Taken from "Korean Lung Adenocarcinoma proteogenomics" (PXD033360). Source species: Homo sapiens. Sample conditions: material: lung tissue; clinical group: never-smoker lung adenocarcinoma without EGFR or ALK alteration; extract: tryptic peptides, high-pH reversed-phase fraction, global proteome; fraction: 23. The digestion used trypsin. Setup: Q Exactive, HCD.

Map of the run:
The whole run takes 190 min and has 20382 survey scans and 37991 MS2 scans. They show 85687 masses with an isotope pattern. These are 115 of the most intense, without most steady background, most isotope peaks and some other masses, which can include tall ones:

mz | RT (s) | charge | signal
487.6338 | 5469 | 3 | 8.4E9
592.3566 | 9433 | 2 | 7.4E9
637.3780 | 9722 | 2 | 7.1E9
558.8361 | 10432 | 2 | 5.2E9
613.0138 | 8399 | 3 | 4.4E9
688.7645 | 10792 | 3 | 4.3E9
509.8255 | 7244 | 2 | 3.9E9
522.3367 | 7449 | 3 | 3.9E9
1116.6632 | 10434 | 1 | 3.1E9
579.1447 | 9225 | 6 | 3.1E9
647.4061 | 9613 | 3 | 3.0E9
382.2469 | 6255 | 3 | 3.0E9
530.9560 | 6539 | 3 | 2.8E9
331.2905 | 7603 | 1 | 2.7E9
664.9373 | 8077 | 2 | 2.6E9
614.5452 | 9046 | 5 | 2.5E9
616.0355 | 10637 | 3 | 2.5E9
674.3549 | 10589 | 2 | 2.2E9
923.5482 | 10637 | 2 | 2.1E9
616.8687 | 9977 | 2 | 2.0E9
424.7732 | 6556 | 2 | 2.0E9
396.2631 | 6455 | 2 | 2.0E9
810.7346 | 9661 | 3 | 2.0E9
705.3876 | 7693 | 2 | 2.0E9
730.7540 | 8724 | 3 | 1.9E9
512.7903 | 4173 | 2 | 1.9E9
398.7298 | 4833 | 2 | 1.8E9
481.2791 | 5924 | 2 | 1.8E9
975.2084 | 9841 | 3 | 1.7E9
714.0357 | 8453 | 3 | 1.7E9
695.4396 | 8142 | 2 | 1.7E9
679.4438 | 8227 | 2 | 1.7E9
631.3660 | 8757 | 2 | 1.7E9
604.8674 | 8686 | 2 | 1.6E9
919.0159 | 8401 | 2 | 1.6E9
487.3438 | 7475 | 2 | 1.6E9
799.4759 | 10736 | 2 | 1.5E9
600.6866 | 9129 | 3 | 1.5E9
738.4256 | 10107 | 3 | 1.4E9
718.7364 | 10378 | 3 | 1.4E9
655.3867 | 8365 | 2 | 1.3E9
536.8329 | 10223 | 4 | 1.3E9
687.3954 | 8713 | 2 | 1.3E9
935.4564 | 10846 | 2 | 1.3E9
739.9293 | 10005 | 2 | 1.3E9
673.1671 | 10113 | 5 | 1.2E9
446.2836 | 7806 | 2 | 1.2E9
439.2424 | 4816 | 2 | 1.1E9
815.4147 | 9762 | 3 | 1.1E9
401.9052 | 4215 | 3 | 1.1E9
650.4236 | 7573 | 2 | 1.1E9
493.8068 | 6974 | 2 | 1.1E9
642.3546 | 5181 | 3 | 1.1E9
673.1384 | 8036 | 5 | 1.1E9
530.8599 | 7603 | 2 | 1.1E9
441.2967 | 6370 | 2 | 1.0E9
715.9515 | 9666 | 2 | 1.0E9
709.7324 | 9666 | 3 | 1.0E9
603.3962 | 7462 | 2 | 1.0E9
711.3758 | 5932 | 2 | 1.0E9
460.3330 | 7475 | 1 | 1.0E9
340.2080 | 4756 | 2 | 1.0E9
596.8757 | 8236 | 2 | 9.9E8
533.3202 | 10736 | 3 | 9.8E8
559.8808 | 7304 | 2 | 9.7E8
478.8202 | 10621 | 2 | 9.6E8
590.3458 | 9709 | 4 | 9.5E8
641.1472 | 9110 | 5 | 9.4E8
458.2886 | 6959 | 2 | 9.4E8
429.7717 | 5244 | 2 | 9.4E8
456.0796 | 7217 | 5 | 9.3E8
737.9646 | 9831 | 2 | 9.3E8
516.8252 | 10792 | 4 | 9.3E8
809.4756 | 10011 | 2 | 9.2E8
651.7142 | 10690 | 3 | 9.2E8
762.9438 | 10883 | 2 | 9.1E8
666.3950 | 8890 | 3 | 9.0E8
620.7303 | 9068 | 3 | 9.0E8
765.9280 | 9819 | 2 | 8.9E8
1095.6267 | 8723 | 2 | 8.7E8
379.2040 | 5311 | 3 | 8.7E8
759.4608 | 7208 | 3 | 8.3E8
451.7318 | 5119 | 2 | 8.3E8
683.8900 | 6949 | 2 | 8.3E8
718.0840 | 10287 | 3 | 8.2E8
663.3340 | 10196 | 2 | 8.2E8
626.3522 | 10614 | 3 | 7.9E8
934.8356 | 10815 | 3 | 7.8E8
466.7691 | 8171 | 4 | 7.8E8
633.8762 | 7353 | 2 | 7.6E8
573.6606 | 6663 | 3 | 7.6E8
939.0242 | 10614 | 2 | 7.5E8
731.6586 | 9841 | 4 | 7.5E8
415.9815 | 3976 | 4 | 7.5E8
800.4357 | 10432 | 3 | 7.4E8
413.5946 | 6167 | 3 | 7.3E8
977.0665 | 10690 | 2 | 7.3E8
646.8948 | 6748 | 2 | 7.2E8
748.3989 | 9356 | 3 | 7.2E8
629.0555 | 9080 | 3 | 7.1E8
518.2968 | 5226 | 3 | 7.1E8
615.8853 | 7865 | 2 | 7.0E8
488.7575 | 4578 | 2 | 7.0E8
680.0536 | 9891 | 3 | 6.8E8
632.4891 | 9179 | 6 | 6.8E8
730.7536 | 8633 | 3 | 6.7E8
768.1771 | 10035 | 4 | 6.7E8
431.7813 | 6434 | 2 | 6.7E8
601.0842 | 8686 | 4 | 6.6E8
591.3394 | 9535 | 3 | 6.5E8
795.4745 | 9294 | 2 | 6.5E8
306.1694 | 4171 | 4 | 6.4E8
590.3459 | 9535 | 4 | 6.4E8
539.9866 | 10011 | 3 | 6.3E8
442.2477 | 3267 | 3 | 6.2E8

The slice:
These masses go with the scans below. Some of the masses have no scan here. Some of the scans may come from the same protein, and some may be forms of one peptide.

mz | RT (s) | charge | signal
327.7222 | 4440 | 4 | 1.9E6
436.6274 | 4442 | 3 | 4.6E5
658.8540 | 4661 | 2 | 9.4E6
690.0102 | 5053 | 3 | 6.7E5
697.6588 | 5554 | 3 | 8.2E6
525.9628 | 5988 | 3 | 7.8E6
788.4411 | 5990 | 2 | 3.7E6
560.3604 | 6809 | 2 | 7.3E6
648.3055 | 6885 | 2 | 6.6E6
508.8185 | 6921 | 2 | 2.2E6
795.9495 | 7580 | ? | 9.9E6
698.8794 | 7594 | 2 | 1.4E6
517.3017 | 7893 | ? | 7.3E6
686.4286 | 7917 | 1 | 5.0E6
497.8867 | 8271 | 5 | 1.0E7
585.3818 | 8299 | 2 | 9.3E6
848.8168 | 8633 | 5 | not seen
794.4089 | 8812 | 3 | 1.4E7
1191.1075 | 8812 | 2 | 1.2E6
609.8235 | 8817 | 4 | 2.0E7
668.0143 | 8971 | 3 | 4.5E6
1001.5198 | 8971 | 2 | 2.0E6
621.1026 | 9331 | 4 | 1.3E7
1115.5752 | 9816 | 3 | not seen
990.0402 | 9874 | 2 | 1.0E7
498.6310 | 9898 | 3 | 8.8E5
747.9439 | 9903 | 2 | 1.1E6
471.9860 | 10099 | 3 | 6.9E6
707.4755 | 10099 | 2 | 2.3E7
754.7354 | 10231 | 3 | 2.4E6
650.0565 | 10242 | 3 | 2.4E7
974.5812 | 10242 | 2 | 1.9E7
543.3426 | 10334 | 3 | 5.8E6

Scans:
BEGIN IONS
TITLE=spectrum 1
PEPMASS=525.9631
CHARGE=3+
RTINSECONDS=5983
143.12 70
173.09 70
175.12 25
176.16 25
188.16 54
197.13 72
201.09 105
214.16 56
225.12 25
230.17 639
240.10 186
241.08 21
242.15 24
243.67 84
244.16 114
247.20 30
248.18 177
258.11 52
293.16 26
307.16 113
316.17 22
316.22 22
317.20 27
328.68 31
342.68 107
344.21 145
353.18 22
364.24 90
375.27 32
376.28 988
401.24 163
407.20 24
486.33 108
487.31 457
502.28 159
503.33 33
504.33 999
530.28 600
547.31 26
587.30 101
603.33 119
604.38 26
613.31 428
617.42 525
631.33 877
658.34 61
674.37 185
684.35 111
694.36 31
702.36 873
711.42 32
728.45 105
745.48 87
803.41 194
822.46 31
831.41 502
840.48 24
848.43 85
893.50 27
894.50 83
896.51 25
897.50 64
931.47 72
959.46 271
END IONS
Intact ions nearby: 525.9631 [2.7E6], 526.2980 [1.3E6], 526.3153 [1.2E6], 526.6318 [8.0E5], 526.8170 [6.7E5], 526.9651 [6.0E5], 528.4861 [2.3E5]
Best hit: [TMT6plex]-NGETAEQLQK[TMT6plex]
Estimated confidence: 99%
From: Protein mono-ADP-ribosyltransferase PARP4 (PARP4, Q9UKK3)
Peak assignments: 376.28: y1 +K[TMT6plex], 504.33: y2 +Q, 617.42: y3 +L, 745.48: y4 +Q, 344.21: b1 +[TMT6plex]-N, 401.24: b2 +G, 530.28: b3 +E, 631.33: b4 +T, 702.36: b5 +A, 831.41: b6 +E, 959.46: b7 +Q, 486.33: y2-H2O, 487.31: y2-NH3, 244.16: y2-NH3^2+, 728.45: y4-NH3, 613.31: b4-H2O, 684.35: b5-H2O, 316.22: a1, 502.28: a3, 603.33: a4, 674.37: a5, 803.41: a6, 931.47: a7, 173.09: internal TA, 201.09: internal AE, 214.16: internal QL-CO, 240.10: internal EQ-H2O, 242.15: internal QL, 258.11: internal EQ, 230.17: whole tag

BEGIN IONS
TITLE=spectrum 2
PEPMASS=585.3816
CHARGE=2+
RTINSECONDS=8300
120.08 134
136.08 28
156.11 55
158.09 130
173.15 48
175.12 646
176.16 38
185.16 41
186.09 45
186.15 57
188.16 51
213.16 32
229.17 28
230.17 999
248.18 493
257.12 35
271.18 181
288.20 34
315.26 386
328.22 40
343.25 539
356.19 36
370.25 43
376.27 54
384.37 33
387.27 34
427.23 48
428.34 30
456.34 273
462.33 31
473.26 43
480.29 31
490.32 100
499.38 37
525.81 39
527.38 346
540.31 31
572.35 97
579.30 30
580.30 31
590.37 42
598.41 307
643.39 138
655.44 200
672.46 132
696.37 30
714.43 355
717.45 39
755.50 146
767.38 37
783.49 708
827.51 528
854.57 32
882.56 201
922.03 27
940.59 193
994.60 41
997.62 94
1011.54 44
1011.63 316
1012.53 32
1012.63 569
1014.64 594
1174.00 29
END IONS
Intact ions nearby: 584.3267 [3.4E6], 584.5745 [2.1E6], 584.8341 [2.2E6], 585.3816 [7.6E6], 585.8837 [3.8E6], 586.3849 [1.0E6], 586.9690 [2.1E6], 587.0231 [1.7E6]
Best hit: [TMT6plex]-LLAAGQVIR
Estimated confidence: 99%
From: Hemicentin-1 (HMCN1, Q96RW7)
Peak assignments: 175.12: y1 +R, 288.20: y2 +I, 387.27: y3 +V, 572.35: y5 +GQ, 643.39: y6 +A, 714.43: y7 +A, 827.51: y8 +L, 343.25: b1 +[TMT6plex]-L, 456.34: b2 +L, 527.38: b3 +A, 598.41: b4 +A, 655.44: b5 +G, 783.49: b6 +Q, 882.56: b7 +V, 158.09: y1-NH3, 271.18: y2-NH3, 370.25: y3-NH3, 315.26: a1, 428.34: a2, 499.38: a3, 755.50: a6, 854.57: a7, 185.16: internal VI-CO, 186.09: internal GQ, 213.16: internal VI, 257.12: internal AGQ, 356.19: internal AGQV, 230.17: whole tag

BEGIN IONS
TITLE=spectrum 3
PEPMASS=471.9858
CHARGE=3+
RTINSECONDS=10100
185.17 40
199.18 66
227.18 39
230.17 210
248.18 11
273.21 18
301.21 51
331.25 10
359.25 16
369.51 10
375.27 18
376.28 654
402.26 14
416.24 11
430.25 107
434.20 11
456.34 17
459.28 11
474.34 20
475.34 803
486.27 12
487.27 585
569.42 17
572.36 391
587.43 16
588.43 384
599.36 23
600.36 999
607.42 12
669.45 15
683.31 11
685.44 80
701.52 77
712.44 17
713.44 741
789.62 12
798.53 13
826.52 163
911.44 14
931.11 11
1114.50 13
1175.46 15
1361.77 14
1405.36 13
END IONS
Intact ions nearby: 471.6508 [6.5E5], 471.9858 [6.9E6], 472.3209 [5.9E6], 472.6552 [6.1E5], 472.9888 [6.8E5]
Best hit: [TMT6plex]-AEGILLLVK[TMT6plex]
Estimated confidence: 99%
From: Protein mono-ADP-ribosyltransferase PARP4 (PARP4, Q9UKK3)
Peak assignments: 376.28: y1 +K[TMT6plex], 475.34: y2 +V, 588.43: y3 +L, 701.52: y4 +L, 301.21: b1 +[TMT6plex]-A, 430.25: b2 +E, 487.27: b3 +G, 600.36: b4 +I, 713.44: b5 +L, 826.52: b6 +L, 359.25: y1-NH3, 273.21: a1, 402.26: a2, 459.28: a3, 572.36: a4, 685.44: a5, 798.53: a6, 199.18: internal IL-CO, 227.18: internal IL, 230.17: whole tag

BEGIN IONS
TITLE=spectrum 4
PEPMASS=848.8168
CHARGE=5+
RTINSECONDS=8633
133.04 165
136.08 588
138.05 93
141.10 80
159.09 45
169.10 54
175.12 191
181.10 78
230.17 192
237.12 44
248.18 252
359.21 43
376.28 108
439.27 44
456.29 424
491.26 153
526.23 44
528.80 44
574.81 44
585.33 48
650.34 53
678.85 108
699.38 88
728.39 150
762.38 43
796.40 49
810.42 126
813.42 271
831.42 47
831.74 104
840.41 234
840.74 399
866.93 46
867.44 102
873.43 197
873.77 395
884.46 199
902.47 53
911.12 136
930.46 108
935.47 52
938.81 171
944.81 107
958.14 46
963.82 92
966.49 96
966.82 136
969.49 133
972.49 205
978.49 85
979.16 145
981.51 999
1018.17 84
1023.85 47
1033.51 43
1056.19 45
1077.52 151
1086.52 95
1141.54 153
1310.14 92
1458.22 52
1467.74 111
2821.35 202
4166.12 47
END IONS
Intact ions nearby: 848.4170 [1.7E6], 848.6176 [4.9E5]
Best hit: [TMT6plex]-ELGLREENEGVYN[Deamidated]GSWGGRGEVITTYC[Carbamidomethyl]PANNEPIAR with an M+2 precursor
Estimated confidence: 85%
Competing matches: [TMT6plex]-ELGLREENEGVYNGSWGGRGEVITTYC[Carbamidomethyl]PANNEPIAR with an M+3 precursor (5%)
Deamidation and a 13C precursor both add about 1 Da.
From: Alpha-aminoadipic semialdehyde dehydrogenase (ALDH7A1, P49419)
Peak assignments (first sequence): 175.12: y1 +R, 456.29: y4 +PIA, 585.33: y5 +E, 699.38: y6 +N, 813.42: y7 +N, 884.46: y8 +A, 981.51: y9 +P, 491.26: y9^2+, 1141.54: y10 +C[Carbamidomethyl], 359.21: b1 +[TMT6plex]-E, 528.80: b7^2+, 650.34: b9^2+ +NE, 678.85: b10^2+ +G, 728.39: b11^2+ +V, 867.44: b13^2+ +YN[Deamidated], 840.74: b21^3+, 1310.14: b22^2+ +V, 873.77: b22^3+, 1467.74: b25^2+ +ITT, 1086.52: b27^3+ +YC[Carbamidomethyl], 439.27: y4-NH3, 796.40: y7-NH3, 930.46: b15-H2O^2+, 141.10: internal PA-CO, 169.10: internal PA, 526.23: internal PANNE, 133.04: imm. C(cam), 136.08: imm. Y, 159.09: imm. W, 230.17: whole tag

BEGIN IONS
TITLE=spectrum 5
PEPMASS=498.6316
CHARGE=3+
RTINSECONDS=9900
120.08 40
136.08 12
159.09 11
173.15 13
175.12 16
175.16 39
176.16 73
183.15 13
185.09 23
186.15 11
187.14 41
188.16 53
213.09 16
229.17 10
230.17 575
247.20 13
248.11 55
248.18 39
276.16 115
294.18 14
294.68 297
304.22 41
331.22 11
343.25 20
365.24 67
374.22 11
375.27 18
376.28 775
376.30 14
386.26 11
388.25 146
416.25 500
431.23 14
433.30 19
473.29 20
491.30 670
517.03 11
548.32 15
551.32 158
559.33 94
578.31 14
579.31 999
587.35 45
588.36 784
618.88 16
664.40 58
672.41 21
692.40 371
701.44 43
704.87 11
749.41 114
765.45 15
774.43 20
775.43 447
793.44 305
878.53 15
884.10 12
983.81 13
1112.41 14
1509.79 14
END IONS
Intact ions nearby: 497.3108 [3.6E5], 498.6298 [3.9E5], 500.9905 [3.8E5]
Best hit: [TMT6plex]-WYITLPDK[TMT6plex]
Estimated confidence: 99%
From: AP-1 complex subunit sigma-3 (AP1S3, Q96PC3)
Peak assignments: 376.28: y1 +K[TMT6plex], 491.30: y2 +D, 588.36: y3 +P, 294.68: y3^2+, 701.44: y4 +L, 416.25: b1 +[TMT6plex]-W, 579.31: b2 +Y, 692.40: b3 +I, 793.44: b4 +T, 473.29: y2-H2O, 775.43: b4-H2O, 388.25: a1, 551.32: a2, 664.40: a3, 765.45: a4, 185.09: internal PD-CO, 213.09: internal PD, 136.08: imm. Y, 159.09: imm. W, 230.17: whole tag

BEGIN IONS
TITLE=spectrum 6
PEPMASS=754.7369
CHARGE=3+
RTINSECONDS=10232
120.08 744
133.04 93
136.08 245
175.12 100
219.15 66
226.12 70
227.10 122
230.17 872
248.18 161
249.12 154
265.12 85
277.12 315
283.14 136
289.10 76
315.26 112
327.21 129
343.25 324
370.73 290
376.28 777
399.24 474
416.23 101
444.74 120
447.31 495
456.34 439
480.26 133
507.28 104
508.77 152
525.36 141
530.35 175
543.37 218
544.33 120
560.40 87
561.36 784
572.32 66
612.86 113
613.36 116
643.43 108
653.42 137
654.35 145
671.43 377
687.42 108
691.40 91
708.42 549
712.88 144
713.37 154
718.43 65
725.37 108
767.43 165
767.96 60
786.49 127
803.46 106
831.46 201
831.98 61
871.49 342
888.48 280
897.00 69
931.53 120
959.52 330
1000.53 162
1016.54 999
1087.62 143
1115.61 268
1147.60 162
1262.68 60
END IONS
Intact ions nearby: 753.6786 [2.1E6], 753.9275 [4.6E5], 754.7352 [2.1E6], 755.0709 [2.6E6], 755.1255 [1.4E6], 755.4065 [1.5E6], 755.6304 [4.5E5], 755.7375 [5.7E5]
Best hit: [TMT6plex]-ILSQC[Carbamidomethyl]GAGVFEYFNAK[TMT6plex]
Estimated confidence: 99%
From: Protein mono-ADP-ribosyltransferase PARP4 (PARP4, Q9UKK3)
Peak assignments: 376.28: y1 +K[TMT6plex], 447.31: y2 +A, 561.36: y3 +N, 708.42: y4 +F, 871.49: y5 +Y, 1000.53: y6 +E, 1147.60: y7 +F, 343.25: b1 +[TMT6plex]-I, 456.34: b2 +L, 543.37: b3 +S, 671.43: b4 +Q, 831.46: b5 +C[Carbamidomethyl], 888.48: b6 +G, 959.52: b7 +A, 1016.54: b8 +G, 1115.61: b9 +V, 1262.68: b10 +F, 544.33: y3-NH3, 691.40: y4-NH3, 525.36: b3-H2O, 653.42: b4-H2O, 315.26: a1, 643.43: a4, 803.46: a5, 931.53: a7, 1087.62: a9, 249.12: internal FE-CO, 277.12: internal FE, 289.10: internal QC[Carbamidomethyl], 120.08: imm. F, 133.04: imm. C(cam), 136.08: imm. Y, 230.17: whole tag

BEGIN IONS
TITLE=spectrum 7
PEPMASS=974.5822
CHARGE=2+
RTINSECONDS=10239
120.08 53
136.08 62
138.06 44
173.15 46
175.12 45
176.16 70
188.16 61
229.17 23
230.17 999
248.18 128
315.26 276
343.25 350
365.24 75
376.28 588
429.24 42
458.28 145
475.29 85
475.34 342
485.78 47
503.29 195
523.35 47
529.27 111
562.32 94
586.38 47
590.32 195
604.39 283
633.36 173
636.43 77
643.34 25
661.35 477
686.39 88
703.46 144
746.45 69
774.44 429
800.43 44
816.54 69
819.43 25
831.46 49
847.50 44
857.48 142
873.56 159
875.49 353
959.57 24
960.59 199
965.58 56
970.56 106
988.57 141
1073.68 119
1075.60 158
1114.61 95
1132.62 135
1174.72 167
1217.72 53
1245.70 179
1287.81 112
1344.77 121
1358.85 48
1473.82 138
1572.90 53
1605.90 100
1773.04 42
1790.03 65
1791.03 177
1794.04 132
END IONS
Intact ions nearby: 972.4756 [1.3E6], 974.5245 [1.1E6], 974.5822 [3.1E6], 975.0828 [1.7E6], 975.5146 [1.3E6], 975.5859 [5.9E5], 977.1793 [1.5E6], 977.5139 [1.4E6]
Best hit: [TMT6plex]-LC[Carbamidomethyl]SALTLSGLVEVK[TMT6plex]
Estimated confidence: 99%
From: Anamorsin (CIAPIN1, Q6FI81)
Peak assignments: 376.28: y1 +K[TMT6plex], 475.34: y2 +V, 604.39: y3 +E, 703.46: y4 +V, 816.54: y5 +L, 873.56: y6 +G, 960.59: y7 +S, 1073.68: y8 +L, 1174.72: y9 +T, 1287.81: y10 +L, 1358.85: y11 +A, 1605.90: y13 +C[Carbamidomethyl]S, 343.25: b1 +[TMT6plex]-L, 503.29: b2 +C[Carbamidomethyl], 590.32: b3 +S, 661.35: b4 +A, 774.44: b5 +L, 875.49: b6 +T, 988.57: b7 +L, 1075.60: b8 +S, 1132.62: b9 +G, 1245.70: b10 +L, 1344.77: b11 +V, 1473.82: b12 +E, 1572.90: b13 +V, 586.38: y3-H2O, 643.34: b4-H2O, 857.48: b6-H2O, 970.56: b7-H2O, 1114.61: b9-H2O, 315.26: a1, 475.29: a2, 562.32: a3, 633.36: a4, 746.45: a5, 847.50: a6, 1217.72: a10, 965.58: precursor-H2O^2+, 230.17: whole tag

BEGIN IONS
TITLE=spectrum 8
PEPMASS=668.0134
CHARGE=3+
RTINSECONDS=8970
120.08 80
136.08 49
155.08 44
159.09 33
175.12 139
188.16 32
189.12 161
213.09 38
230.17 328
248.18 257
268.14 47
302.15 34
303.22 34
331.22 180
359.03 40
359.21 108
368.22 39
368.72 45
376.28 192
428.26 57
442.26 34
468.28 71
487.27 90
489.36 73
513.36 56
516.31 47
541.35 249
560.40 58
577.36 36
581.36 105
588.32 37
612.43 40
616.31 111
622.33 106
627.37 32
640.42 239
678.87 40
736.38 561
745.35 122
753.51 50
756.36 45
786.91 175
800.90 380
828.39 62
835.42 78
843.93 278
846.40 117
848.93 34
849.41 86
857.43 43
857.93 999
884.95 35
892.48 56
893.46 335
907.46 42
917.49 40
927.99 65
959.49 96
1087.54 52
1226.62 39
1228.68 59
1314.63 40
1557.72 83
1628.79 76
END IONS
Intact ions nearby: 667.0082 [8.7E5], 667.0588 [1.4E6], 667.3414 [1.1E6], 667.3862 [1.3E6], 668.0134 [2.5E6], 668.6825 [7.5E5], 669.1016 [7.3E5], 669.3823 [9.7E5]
Best hit: [TMT6plex]-EQEETIQRIDENVLG
Estimated confidence: 99%
From: Syntaxin-5 (STX5, Q13190)
Peak assignments: 189.12: y2 +LG, 359.21: b1 +[TMT6plex]-E, 487.27: b2 +Q, 616.31: b3 +E, 745.35: b4 +E, 846.40: b5 +T, 959.49: b6 +I, 1087.54: b7 +Q, 622.33: b8^2+ +R, 678.87: b9^2+ +I, 736.38: b10^2+ +D, 800.90: b11^2+ +E, 857.93: b12^2+ +N, 907.46: b13^2+ +V, 828.39: b5-H2O, 1226.62: b8-NH3, 848.93: b12-H2O^2+, 849.41: b12-NH3^2+, 331.22: a1, 588.32: a3, 230.17: whole tag

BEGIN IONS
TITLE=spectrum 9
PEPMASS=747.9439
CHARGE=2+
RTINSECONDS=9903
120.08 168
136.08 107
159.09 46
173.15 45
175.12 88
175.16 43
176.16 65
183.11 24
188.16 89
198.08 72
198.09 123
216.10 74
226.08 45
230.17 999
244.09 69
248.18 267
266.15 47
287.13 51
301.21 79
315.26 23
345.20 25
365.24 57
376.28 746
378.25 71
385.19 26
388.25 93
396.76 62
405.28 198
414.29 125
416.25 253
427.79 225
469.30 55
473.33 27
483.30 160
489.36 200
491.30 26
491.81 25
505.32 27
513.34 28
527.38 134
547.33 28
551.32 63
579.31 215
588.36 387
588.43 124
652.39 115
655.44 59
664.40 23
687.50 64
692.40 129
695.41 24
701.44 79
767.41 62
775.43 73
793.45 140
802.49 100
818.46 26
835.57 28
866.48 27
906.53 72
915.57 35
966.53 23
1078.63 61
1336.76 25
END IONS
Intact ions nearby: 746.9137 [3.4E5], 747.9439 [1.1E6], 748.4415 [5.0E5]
Best hit: [TMT6plex]-WYITLPDK[TMT6plex] with an M+1 precursor
Estimated confidence: 99%
From: AP-1 complex subunit sigma-3 (AP1S3, Q96PC3)
Peak assignments: 376.28: y1 +K[TMT6plex], 491.30: y2 +D, 588.36: y3 +P, 701.44: y4 +L, 802.49: y5 +T, 915.57: y6 +I, 1078.63: y7 +Y, 416.25: b1 +[TMT6plex]-W, 579.31: b2 +Y, 692.40: b3 +I, 793.45: b4 +T, 906.53: b5 +L, 775.43: b4-H2O, 388.25: a1, 551.32: a2, 664.40: a3, 136.08: imm. Y, 159.09: imm. W, 230.17: whole tag

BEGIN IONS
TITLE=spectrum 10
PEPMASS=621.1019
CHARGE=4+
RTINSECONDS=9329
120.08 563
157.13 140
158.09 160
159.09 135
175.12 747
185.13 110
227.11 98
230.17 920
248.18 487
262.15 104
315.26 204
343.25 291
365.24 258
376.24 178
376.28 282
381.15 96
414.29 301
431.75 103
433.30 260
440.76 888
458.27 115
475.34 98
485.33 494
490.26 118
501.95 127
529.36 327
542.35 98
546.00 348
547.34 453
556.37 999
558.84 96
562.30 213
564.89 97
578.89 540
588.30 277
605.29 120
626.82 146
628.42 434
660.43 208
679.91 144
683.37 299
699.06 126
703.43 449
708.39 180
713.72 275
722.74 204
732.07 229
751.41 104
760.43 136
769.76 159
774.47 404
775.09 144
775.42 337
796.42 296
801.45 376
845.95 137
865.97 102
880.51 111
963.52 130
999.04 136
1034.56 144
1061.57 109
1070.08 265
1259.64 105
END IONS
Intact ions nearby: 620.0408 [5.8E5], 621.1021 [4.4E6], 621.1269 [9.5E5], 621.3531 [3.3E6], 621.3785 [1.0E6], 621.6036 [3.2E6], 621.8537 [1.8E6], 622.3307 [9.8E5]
Best hit: no reliable match

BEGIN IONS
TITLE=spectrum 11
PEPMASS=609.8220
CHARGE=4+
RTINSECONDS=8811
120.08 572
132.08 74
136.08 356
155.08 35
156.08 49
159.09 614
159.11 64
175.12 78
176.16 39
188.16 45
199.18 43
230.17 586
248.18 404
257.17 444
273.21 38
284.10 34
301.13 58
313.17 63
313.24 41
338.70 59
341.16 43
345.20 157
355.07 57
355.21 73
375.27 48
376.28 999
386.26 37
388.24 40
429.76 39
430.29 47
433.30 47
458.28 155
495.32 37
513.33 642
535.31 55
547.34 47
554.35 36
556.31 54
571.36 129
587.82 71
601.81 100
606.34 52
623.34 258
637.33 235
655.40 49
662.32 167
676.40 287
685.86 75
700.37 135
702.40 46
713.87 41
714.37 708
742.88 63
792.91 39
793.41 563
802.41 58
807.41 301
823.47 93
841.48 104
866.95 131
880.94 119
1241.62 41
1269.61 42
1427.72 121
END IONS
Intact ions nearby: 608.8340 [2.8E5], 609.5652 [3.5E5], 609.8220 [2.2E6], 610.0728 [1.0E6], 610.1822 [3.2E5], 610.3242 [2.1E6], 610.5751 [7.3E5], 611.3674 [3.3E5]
Best hit: [TMT6plex]-DIIMRPSC[Carbamidomethyl]APGWFYHK[TMT6plex]
Estimated confidence: 99%
From: Regenerating islet-derived protein 4 (REG4, Q9BYZ8)
Peak assignments: 376.28: y1 +K[TMT6plex], 513.33: y2 +H, 257.17: y2^2+, 676.40: y3 +Y, 338.70: y3^2+, 823.47: y4 +F, 345.20: b1 +[TMT6plex]-D, 458.28: b2 +I, 571.36: b3 +I, 702.40: b4 +M, 429.76: b5^2+ +R, 601.81: b8^2+ +PSC[Carbamidomethyl], 637.33: b9^2+ +A, 685.86: b10^2+ +P, 714.37: b11^2+ +G, 807.41: b12^2+ +W, 880.94: b13^2+ +F, 495.32: y2-H2O, 841.48: b5-NH3, 430.29: a2, 155.08: internal PG, 301.13: internal YH, 341.16: internal PGW, 120.08: imm. F, 136.08: imm. Y, 159.09: imm. W, 230.17: whole tag

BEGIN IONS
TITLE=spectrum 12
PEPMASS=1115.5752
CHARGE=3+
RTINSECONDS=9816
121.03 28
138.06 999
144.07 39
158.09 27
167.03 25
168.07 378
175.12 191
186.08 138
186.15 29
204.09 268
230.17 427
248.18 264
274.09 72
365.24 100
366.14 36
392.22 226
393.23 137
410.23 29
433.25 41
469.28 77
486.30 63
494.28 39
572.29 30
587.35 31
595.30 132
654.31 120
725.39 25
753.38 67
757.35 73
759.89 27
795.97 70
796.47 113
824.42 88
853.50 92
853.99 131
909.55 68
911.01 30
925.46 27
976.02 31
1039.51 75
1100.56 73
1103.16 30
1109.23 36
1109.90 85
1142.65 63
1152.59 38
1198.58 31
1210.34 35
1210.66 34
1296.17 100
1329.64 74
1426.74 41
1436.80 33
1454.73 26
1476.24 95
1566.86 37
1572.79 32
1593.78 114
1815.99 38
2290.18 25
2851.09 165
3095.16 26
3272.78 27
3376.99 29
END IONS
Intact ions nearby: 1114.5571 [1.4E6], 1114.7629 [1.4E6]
Best hit: [TMT6plex]-YTC[Carbamidomethyl]VATNPAGEEDRIFNLNVYVTPTIR with an M+2 precursor
Estimated confidence: 95%
From: Hemicentin-1 (HMCN1, Q96RW7)
Peak assignments: 175.12: y1 +R, 486.30: y4 +PTI, 587.35: y5 +T, 1436.80: y12, 853.50: y14^2+ +RI, 911.01: y15^2+ +D, 1152.59: y20^2+, 393.23: b1 +[TMT6plex]-Y, 494.28: b2 +T, 654.31: b3 +C[Carbamidomethyl], 753.38: b4 +V, 824.42: b5 +A, 925.46: b6 +T, 1039.51: b7 +N, 158.09: y1-NH3, 469.28: y4-NH3, 365.24: a1, 725.39: a4, 1109.23: precursor-NH3^3+, 230.17: whole tag, 853.99: y14^2+ isotope

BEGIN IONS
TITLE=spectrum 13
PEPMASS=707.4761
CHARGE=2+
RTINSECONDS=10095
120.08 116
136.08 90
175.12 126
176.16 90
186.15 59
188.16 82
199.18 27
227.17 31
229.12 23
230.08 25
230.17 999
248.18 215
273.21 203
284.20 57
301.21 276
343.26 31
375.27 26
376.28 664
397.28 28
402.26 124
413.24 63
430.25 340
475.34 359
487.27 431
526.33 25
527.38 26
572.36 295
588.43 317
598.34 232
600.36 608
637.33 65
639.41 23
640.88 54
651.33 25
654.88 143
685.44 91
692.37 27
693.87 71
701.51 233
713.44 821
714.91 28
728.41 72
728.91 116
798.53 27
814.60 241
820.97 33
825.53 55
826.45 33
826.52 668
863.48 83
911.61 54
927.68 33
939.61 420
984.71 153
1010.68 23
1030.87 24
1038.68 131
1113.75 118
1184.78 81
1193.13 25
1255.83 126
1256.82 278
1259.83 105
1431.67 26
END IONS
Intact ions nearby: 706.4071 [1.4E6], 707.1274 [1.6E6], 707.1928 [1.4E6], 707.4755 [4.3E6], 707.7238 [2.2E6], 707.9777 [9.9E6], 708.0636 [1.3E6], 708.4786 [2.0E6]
Same neutral mass as scan 3, at another charge and at about the same time. The peaks in common include that scan's b3, b4, b5, b6, y1, y2, y3 and y4.
Best hit: [TMT6plex]-AEGILLLVK[TMT6plex]
Estimated confidence: 99%
From: Protein mono-ADP-ribosyltransferase PARP4 (PARP4, Q9UKK3)
Peak assignments: 376.28: y1 +K[TMT6plex], 475.34: y2 +V, 588.43: y3 +L, 701.51: y4 +L, 814.60: y5 +L, 927.68: y6 +I, 984.71: y7 +G, 1113.75: y8 +E, 301.21: b1 +[TMT6plex]-A, 430.25: b2 +E, 487.27: b3 +G, 600.36: b4 +I, 713.44: b5 +L, 826.52: b6 +L, 939.61: b7 +L, 1038.68: b8 +V, 273.21: a1, 402.26: a2, 572.36: a4, 685.44: a5, 798.53: a6, 911.61: a7, 1010.68: a8, 199.18: internal IL-CO, 227.17: internal IL, 284.20: internal GIL, 397.28: internal GILL, 413.24: internal EGIL, 230.17: whole tag

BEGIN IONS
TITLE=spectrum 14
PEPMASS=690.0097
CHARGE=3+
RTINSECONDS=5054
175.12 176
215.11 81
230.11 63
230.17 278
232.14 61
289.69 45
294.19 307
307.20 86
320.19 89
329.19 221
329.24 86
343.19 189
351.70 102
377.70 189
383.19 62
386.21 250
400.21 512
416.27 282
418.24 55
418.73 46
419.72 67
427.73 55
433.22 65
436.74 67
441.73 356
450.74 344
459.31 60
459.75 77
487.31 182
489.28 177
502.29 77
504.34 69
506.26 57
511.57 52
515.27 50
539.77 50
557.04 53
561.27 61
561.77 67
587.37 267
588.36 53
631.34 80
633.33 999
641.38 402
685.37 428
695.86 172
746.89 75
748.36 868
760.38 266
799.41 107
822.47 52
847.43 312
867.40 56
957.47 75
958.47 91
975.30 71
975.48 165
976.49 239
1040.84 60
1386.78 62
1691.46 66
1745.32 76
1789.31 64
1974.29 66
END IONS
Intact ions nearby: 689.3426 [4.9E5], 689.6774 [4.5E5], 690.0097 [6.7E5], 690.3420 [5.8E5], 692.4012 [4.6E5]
Best hit: [TMT6plex]-VSAM[Oxidation]DNTQQVDGSASVGR with an M+1 precursor
Estimated confidence: 85%
From: Band 4.1-like protein 1 (EPB41L1, Q9H4G0)
Peak assignments: 175.12: y1 +R, 232.14: y2 +G, 418.24: y4 +SV, 489.28: y5 +A, 633.33: y7 +GS, 748.36: y8 +D, 847.43: y9 +V, 975.48: y10 +Q, 329.24: b1 +[TMT6plex]-V, 416.27: b2 +S, 487.31: b3 +A, 215.11: y2-NH3, 957.47: y10-H2O, 685.37: b5-CH4SO, 799.41: b6-CH4SO, 459.31: a3, 230.17: whole tag, 976.49: y10 isotope

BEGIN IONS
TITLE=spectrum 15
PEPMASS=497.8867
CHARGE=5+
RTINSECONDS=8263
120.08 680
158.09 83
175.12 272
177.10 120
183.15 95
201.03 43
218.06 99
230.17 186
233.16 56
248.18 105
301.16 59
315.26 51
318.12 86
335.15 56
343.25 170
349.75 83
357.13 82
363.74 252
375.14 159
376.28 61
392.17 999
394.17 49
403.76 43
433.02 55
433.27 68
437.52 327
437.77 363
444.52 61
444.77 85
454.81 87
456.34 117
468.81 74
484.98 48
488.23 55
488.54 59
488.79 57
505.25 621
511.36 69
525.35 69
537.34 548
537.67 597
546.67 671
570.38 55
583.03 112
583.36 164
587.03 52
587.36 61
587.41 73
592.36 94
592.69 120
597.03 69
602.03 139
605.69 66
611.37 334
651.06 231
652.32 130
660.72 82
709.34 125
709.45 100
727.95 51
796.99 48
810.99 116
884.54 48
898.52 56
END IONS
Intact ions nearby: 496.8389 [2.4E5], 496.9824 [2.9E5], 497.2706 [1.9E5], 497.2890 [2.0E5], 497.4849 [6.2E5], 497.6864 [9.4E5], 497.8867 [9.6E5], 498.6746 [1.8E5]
Best hit: [TMT6plex]-LINRPIIVFRGEHGFIGC[Carbamidomethyl]R with an M+2 precursor
Estimated confidence: 99%
From: Fascin (FSCN1, Q16658)
Peak assignments: 175.12: y1 +R, 335.15: y2 +C[Carbamidomethyl], 392.17: y3 +G, 505.25: y4 +I, 652.32: y5 +F, 709.34: y6 +G, 488.23: y8^2+ +EH, 343.25: b1 +[TMT6plex]-L, 456.34: b2 +I, 570.38: b3 +N, 363.74: b4^2+ +R, 468.81: b6^2+ +PI, 525.35: b7^2+ +I, 546.67: b12^3+, 592.36: b13^3+ +H, 611.37: b14^3+ +G, 158.09: y1-NH3, 318.12: y2-NH3, 375.14: y3-NH3, 709.45: b4-NH3, 403.76: b5-NH3^2+, 810.99: b12-NH3^2+, 315.26: a1, 218.06: internal GC[Carbamidomethyl], 120.08: imm. F, 230.17: whole tag, 592.69: b13^3+ isotope

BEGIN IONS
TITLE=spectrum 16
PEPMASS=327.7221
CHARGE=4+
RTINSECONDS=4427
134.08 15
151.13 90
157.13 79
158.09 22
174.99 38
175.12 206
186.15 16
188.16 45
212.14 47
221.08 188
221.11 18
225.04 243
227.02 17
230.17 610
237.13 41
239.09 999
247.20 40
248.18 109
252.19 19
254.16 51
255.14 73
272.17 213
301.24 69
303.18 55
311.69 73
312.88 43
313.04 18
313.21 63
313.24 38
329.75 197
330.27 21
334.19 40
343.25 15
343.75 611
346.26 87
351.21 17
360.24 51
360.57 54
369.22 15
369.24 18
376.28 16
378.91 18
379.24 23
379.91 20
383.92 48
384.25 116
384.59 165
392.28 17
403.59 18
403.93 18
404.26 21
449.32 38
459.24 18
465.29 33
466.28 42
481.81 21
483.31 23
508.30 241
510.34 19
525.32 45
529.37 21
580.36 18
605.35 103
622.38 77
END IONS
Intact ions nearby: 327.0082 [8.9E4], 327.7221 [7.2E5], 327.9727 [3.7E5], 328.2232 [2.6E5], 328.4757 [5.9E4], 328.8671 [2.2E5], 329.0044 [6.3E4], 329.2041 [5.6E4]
Best hit: [TMT6plex]-VK[TMT6plex]PPRPR
Estimated confidence: 95%
From: Band 4.1-like protein 1 (EPB41L1, Q9H4G0)
Peak assignments: 175.12: y1 +R, 272.17: y2 +P, 525.32: y4 +PR, 622.38: y5 +P, 311.69: y5^2+, 343.75: b2^2+ +[TMT6plex]-VK[TMT6plex], 392.28: b3^2+ +P, 158.09: y1-NH3, 254.16: y2-H2O, 255.14: y2-NH3, 508.30: y4-NH3, 605.35: y5-NH3, 303.18: y5-NH3^2+, 481.81: y6-NH3^2+, 510.34: b5-NH3^2+, 301.24: a1, 351.21: internal PPR, 230.17: whole tag

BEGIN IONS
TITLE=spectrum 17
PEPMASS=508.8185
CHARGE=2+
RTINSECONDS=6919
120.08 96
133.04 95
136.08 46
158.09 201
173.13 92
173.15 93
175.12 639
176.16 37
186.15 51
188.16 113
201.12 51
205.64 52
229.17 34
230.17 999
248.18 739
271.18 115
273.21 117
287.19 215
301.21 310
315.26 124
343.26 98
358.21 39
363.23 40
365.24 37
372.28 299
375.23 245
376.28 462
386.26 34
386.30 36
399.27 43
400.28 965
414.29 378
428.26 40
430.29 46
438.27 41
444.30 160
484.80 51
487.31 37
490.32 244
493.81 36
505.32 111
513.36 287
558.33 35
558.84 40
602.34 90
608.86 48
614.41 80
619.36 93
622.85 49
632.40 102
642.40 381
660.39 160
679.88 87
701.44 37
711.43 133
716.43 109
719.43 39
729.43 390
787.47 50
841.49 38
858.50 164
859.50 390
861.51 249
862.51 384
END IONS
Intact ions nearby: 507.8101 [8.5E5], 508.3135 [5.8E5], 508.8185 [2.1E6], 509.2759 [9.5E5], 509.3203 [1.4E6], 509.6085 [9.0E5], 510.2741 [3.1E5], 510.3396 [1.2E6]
Best hit: [TMT6plex]-AIVESIR
Estimated confidence: 70%
From: Hemicentin-1 (HMCN1, Q96RW7), if the peptide is right
Peak assignments: 175.12: y1 +R, 375.23: y3 +SI, 716.43: y6 +IVE, 301.21: b1 +[TMT6plex]-A, 414.29: b2 +I, 513.36: b3 +V, 642.40: b4 +E, 729.43: b5 +S, 158.09: y1-NH3, 271.18: y2-NH3, 358.21: y3-NH3, 711.43: b5-H2O, 273.21: a1, 386.30: a2, 614.41: a4, 701.44: a5, 230.17: whole tag

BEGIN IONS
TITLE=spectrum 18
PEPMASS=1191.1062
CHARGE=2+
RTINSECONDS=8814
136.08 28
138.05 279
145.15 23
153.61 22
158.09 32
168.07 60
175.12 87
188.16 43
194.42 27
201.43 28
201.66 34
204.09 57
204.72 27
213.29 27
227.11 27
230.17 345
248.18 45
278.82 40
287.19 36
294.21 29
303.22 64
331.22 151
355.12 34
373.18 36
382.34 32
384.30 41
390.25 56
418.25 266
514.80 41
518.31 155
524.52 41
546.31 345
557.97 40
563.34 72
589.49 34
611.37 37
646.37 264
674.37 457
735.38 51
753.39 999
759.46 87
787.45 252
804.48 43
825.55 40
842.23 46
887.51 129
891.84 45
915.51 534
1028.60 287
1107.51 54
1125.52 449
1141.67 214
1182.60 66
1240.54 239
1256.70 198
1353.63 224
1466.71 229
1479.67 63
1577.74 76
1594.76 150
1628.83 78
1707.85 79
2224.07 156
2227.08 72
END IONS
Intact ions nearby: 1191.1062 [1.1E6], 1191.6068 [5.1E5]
Best hit: [TMT6plex]-TSQQLQLIDEQDSYIQSR
Estimated confidence: 99%
From: Syntaxin-5 (STX5, Q13190)
Peak assignments: 175.12: y1 +R, 753.39: y6, 1125.52: y9 +EQD, 1240.54: y10 +D, 1353.63: y11 +I, 1466.71: y12 +L, 1594.76: y13 +Q, 1707.85: y14 +L, 331.22: b1 +[TMT6plex]-T, 418.25: b2 +S, 546.31: b3 +Q, 674.37: b4 +Q, 787.45: b5 +L, 915.51: b6 +Q, 1028.60: b7 +L, 1141.67: b8 +I, 1256.70: b9 +D, 1628.83: b12 +EQD, 158.09: y1-NH3, 373.18: y3-NH3, 735.38: y6-H2O, 1107.51: y9-H2O, 1577.74: y13-NH3, 303.22: a1, 390.25: a2, 518.31: a3, 646.37: a4, 759.46: a5, 887.51: a6, 1182.60: precursor-NH3^2+, 136.08: imm. Y, 230.17: whole tag

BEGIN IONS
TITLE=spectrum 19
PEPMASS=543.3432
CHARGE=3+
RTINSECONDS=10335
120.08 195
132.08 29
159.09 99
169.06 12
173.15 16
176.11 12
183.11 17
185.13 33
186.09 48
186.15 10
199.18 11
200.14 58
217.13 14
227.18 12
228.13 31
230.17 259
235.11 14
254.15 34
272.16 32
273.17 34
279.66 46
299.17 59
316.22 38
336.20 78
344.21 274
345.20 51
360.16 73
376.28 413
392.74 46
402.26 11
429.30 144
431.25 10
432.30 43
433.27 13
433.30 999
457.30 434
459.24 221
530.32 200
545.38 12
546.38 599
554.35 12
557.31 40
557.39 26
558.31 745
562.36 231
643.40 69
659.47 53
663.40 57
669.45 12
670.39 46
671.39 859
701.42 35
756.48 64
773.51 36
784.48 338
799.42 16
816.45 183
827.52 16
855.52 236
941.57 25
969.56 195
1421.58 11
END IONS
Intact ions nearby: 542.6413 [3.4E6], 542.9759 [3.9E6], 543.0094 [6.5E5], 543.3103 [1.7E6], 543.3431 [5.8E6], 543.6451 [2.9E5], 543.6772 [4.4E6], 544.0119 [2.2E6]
Best hit: [TMT6plex]-DNVLLANLLGK[TMT6plex]
Estimated confidence: 99%
From: Hemicentin-1 (HMCN1, Q96RW7)
Peak assignments: 376.28: y1 +K[TMT6plex], 433.30: y2 +G, 546.38: y3 +L, 659.47: y4 +L, 773.51: y5 +N, 345.20: b1 +[TMT6plex]-D, 459.24: b2 +N, 558.31: b3 +V, 671.39: b4 +L, 784.48: b5 +L, 855.52: b6 +A, 969.56: b7 +N, 756.48: y5-NH3, 827.52: y6-NH3, 431.25: a2, 530.32: a3, 643.40: a4, 941.57: a7, 185.13: internal LA, 186.09: internal AN, 199.18: internal LL-CO, 200.14: internal NL-CO, 227.18: internal LL, 228.13: internal NL, 299.17: internal LAN, 230.17: whole tag
Probably co-isolated: [TMT6plex]-NLPFDFTWK[TMT6plex], 3+, precursor 542.64. Ions: 457.30: b2, 554.35: b3, 562.36: y2, 663.40: y3, 701.42: b4, 816.45: b5

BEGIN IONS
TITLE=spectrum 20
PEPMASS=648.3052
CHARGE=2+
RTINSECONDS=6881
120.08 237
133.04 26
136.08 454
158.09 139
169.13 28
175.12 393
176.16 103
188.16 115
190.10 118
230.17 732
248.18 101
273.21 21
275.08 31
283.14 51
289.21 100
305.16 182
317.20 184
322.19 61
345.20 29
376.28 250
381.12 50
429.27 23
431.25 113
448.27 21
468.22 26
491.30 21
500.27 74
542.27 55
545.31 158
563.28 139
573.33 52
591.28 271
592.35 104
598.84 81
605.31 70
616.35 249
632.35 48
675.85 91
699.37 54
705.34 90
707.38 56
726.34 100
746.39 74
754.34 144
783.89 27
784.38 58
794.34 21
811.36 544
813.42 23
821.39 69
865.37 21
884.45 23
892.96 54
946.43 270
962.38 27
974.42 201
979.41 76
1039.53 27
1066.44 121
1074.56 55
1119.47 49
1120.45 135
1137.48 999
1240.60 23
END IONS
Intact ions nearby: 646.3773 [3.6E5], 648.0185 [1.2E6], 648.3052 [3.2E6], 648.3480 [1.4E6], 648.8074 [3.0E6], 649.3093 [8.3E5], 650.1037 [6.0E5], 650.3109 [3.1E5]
Best hit: [TMT6plex]-SNC[Carbamidomethyl]YGYFR
Estimated confidence: 99%
From: Regenerating islet-derived protein 4 (REG4, Q9BYZ8)
Peak assignments: 175.12: y1 +R, 322.19: y2 +F, 542.27: y4 +GY, 705.34: y5 +Y, 865.37: y6 +C[Carbamidomethyl], 979.41: y7 +N, 317.20: b1 +[TMT6plex]-S, 431.25: b2 +N, 591.28: b3 +C[Carbamidomethyl], 754.34: b4 +Y, 811.36: b5 +G, 974.42: b6 +Y, 158.09: y1-NH3, 305.16: y2-NH3, 468.22: y3-NH3, 962.38: y7-NH3, 794.34: b5-NH3, 289.21: a1, 563.28: a3, 726.34: a4, 946.43: a6, 275.08: internal NC[Carbamidomethyl], 381.12: internal C[Carbamidomethyl]YG, 120.08: imm. F, 133.04: imm. C(cam), 136.08: imm. Y, 230.17: whole tag

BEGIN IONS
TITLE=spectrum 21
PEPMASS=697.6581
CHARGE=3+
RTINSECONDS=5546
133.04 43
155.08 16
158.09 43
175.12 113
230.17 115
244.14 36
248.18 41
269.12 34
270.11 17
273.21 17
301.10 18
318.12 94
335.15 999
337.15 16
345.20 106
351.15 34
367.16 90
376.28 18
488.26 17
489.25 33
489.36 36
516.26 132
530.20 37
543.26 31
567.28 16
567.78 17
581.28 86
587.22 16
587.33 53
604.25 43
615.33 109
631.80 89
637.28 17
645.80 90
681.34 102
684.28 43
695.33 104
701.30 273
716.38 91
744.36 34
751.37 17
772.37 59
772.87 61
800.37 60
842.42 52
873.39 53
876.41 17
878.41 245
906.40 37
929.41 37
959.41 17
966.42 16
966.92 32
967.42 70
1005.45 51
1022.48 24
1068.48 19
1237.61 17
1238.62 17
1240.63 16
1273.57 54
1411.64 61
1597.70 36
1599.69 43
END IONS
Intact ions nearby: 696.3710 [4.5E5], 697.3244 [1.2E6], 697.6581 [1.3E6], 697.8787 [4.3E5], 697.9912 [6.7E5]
Best hit: [TMT6plex]-DGNVTC[Carbamidomethyl]EREVPGPDC[Carbamidomethyl]R with an M+1 precursor
Estimated confidence: 99%
From: Fascin (FSCN1, Q16658)
Peak assignments: 175.12: y1 +R, 335.15: y2 +C[Carbamidomethyl], 604.25: y5 +GPD, 701.30: y6 +P, 351.15: y6^2+, 800.37: y7 +V, 929.41: y8 +E, 543.26: y9^2+ +R, 873.39: y15^2+, 345.20: b1 +[TMT6plex]-D, 516.26: b3 +GN, 615.33: b4 +V, 716.38: b5 +T, 876.41: b6 +C[Carbamidomethyl], 1005.45: b7 +E, 581.28: b8^2+ +R, 645.80: b9^2+ +E, 695.33: b10^2+ +V, 772.37: b12^2+ +PG, 878.41: b14^2+ +PD, 158.09: y1-NH3, 318.12: y2-NH3, 530.20: y4-NH3, 587.22: y5-NH3, 684.28: y6-NH3, 1068.48: y9-NH3, 1273.57: b9-NH3, 637.28: b9-NH3^2+, 488.26: a3, 587.33: a4, 155.08: internal PG, 270.11: internal GPD, 367.16: internal PGPD, 133.04: imm. C(cam), 230.17: whole tag, 772.87: b12^2+ isotope

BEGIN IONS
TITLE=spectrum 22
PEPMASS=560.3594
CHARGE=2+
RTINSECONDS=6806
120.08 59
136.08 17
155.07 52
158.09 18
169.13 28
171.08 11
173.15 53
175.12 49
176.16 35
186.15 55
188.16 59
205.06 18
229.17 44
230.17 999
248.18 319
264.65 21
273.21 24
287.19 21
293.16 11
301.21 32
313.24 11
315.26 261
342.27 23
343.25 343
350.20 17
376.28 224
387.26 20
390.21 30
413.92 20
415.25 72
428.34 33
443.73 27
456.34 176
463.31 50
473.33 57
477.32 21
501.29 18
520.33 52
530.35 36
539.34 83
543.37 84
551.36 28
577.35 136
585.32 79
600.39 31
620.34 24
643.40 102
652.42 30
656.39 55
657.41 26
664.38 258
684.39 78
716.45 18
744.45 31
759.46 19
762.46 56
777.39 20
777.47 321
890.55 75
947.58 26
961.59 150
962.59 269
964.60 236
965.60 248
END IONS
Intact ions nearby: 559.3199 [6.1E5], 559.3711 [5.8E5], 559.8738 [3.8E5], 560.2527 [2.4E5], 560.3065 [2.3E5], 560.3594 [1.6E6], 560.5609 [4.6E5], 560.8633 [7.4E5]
Best hit: [TMT6plex]-ILSGGSK[TMT6plex]
Estimated confidence: 99%
From: Hemicentin-1 (HMCN1, Q96RW7)
Peak assignments: 376.28: y1 +K[TMT6plex], 463.31: y2 +S, 520.33: y3 +G, 577.35: y4 +G, 664.38: y5 +S, 777.47: y6 +L, 343.25: b1 +[TMT6plex]-I, 456.34: b2 +L, 543.37: b3 +S, 600.39: b4 +G, 657.41: b5 +G, 744.45: b6 +S, 759.46: y6-H2O, 315.26: a1, 428.34: a2, 716.45: a6, 551.36: precursor-H2O^2+, 230.17: whole tag

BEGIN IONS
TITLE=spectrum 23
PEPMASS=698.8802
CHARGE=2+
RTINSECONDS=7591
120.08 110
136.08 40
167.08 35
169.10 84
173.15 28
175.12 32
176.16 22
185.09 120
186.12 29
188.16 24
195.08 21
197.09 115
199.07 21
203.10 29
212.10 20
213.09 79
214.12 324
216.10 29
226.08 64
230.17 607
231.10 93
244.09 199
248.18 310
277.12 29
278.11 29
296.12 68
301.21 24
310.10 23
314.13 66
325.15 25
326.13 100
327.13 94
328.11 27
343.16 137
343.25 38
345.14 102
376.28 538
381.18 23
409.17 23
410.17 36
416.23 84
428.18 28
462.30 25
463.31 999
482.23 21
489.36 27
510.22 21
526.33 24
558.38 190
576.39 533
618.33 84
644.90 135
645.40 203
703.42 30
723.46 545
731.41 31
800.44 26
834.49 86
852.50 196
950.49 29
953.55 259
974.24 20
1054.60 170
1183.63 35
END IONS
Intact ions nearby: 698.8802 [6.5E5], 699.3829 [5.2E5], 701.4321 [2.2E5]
Best hit: VNETTEFLSK[TMT6plex]
Estimated confidence: 99%
From: Protein mono-ADP-ribosyltransferase PARP4 (PARP4, Q9UKK3)
Peak assignments: 376.28: y1 +K[TMT6plex], 463.31: y2 +S, 576.39: y3 +L, 723.46: y4 +F, 852.50: y5 +E, 953.55: y6 +T, 1054.60: y7 +T, 1183.63: y8 +E, 214.12: b2 +VN, 343.16: b3 +E, 558.38: y3-H2O, 834.49: y5-H2O, 197.09: b2-NH3, 325.15: b3-H2O, 326.13: b3-NH3, 186.12: a2, 185.09: internal TT-H2O, 203.10: internal TT, 213.09: internal ET-H2O, 216.10: internal NE-CO, 226.08: internal NE-H2O, 231.10: internal ET, 244.09: internal NE, 277.12: internal EF, 327.13: internal NET-H2O, 345.14: internal NET, 120.08: imm. F, 230.17: whole tag

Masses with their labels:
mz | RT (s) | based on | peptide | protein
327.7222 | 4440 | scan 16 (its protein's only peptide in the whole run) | [TMT6plex]-VK[TMT6plex]PPRPR | EPB41L1 (rests on one peptide)
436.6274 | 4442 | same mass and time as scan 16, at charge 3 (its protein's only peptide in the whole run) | [TMT6plex]-VK[TMT6plex]PPRPR | EPB41L1 (rests on one peptide)
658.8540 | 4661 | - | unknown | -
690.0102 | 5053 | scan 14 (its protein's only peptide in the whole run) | [TMT6plex]-VSAM[Oxidation]DNTQQVDGSASVGR with an M+1 precursor | EPB41L1 (rests on one peptide)
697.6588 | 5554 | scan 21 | [TMT6plex]-DGNVTC[Carbamidomethyl]EREVPGPDC[Carbamidomethyl]R with an M+1 precursor | FSCN1
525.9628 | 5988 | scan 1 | [TMT6plex]-NGETAEQLQK[TMT6plex] | PARP4
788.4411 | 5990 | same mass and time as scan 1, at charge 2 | [TMT6plex]-NGETAEQLQK[TMT6plex] | PARP4
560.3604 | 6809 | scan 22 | [TMT6plex]-ILSGGSK[TMT6plex] | HMCN1
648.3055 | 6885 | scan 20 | [TMT6plex]-SNC[Carbamidomethyl]YGYFR | REG4
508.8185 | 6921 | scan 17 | [TMT6plex]-AIVESIR (uncertain) | HMCN1, if the peptide is right
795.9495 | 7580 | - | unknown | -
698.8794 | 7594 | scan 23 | VNETTEFLSK[TMT6plex] | PARP4
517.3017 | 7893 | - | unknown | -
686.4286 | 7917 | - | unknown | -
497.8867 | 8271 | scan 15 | [TMT6plex]-LINRPIIVFRGEHGFIGC[Carbamidomethyl]R with an M+2 precursor | FSCN1
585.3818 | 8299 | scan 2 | [TMT6plex]-LLAAGQVIR | HMCN1
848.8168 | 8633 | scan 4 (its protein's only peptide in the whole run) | [TMT6plex]-ELGLREENEGVYN[Deamidated]GSWGGRGEVITTYC[Carbamidomethyl]PANNEPIAR with an M+2 precursor | ALDH7A1 (rests on one peptide)
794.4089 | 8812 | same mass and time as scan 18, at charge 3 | [TMT6plex]-TSQQLQLIDEQDSYIQSR | STX5
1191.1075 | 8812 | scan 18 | [TMT6plex]-TSQQLQLIDEQDSYIQSR | STX5
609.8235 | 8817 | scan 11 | [TMT6plex]-DIIMRPSC[Carbamidomethyl]APGWFYHK[TMT6plex] | REG4
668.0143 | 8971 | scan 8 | [TMT6plex]-EQEETIQRIDENVLG | STX5
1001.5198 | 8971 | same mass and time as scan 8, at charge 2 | [TMT6plex]-EQEETIQRIDENVLG | STX5
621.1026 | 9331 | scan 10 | unknown | -
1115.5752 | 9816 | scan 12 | [TMT6plex]-YTC[Carbamidomethyl]VATNPAGEEDRIFNLNVYVTPTIR with an M+2 precursor | HMCN1
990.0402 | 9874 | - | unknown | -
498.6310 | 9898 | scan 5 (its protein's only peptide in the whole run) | [TMT6plex]-WYITLPDK[TMT6plex] | AP1S3 (rests on one peptide)
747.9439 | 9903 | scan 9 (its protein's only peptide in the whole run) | [TMT6plex]-WYITLPDK[TMT6plex] with an M+1 precursor | AP1S3 (rests on one peptide)
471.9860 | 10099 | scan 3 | [TMT6plex]-AEGILLLVK[TMT6plex] | PARP4
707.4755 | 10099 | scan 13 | [TMT6plex]-AEGILLLVK[TMT6plex] | PARP4
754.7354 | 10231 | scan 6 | [TMT6plex]-ILSQC[Carbamidomethyl]GAGVFEYFNAK[TMT6plex] | PARP4
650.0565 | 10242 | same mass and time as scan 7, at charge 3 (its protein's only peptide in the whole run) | [TMT6plex]-LC[Carbamidomethyl]SALTLSGLVEVK[TMT6plex] | CIAPIN1 (rests on one peptide)
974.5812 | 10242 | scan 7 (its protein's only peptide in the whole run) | [TMT6plex]-LC[Carbamidomethyl]SALTLSGLVEVK[TMT6plex] | CIAPIN1 (rests on one peptide)
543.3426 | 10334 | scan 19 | [TMT6plex]-DNVLLANLLGK[TMT6plex] | HMCN1

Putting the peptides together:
- Scans 1, 3, 6, 13 and 23: 4 peptides of Protein mono-ADP-ribosyltransferase PARP4 (PARP4, Q9UKK3). These scans cover residues 297-305, 310-319, 420-429 and 1015-1030 of its 1724 residues.
- Scans 2, 12, 19 and 22: 4 peptides of Hemicentin-1 (HMCN1, Q96RW7). These scans cover residues 3202-3208, 3317-3343, 3391-3399 and 4205-4215 of its 5635 residues. Scan 17 may belong here too.
- Scans 8 and 18: 2 peptides of Syntaxin-5 (STX5, Q13190). These scans cover residues 252-269 and 296-310 of its 355 residues.
- Scans 11 and 20: 2 peptides of Regenerating islet-derived protein 4 (REG4, Q9BYZ8). These scans cover residues 23-46 of its 158 residues.
- Scans 14 and 16: 2 peptides of Band 4.1-like protein 1 (EPB41L1, Q9H4G0). These scans cover residues 568-574 and 721-738 of its 881 residues.
- Scans 15 and 21: 2 peptides of Fascin (FSCN1, Q16658). These scans cover residues 75-90 and 380-398 of its 493 residues.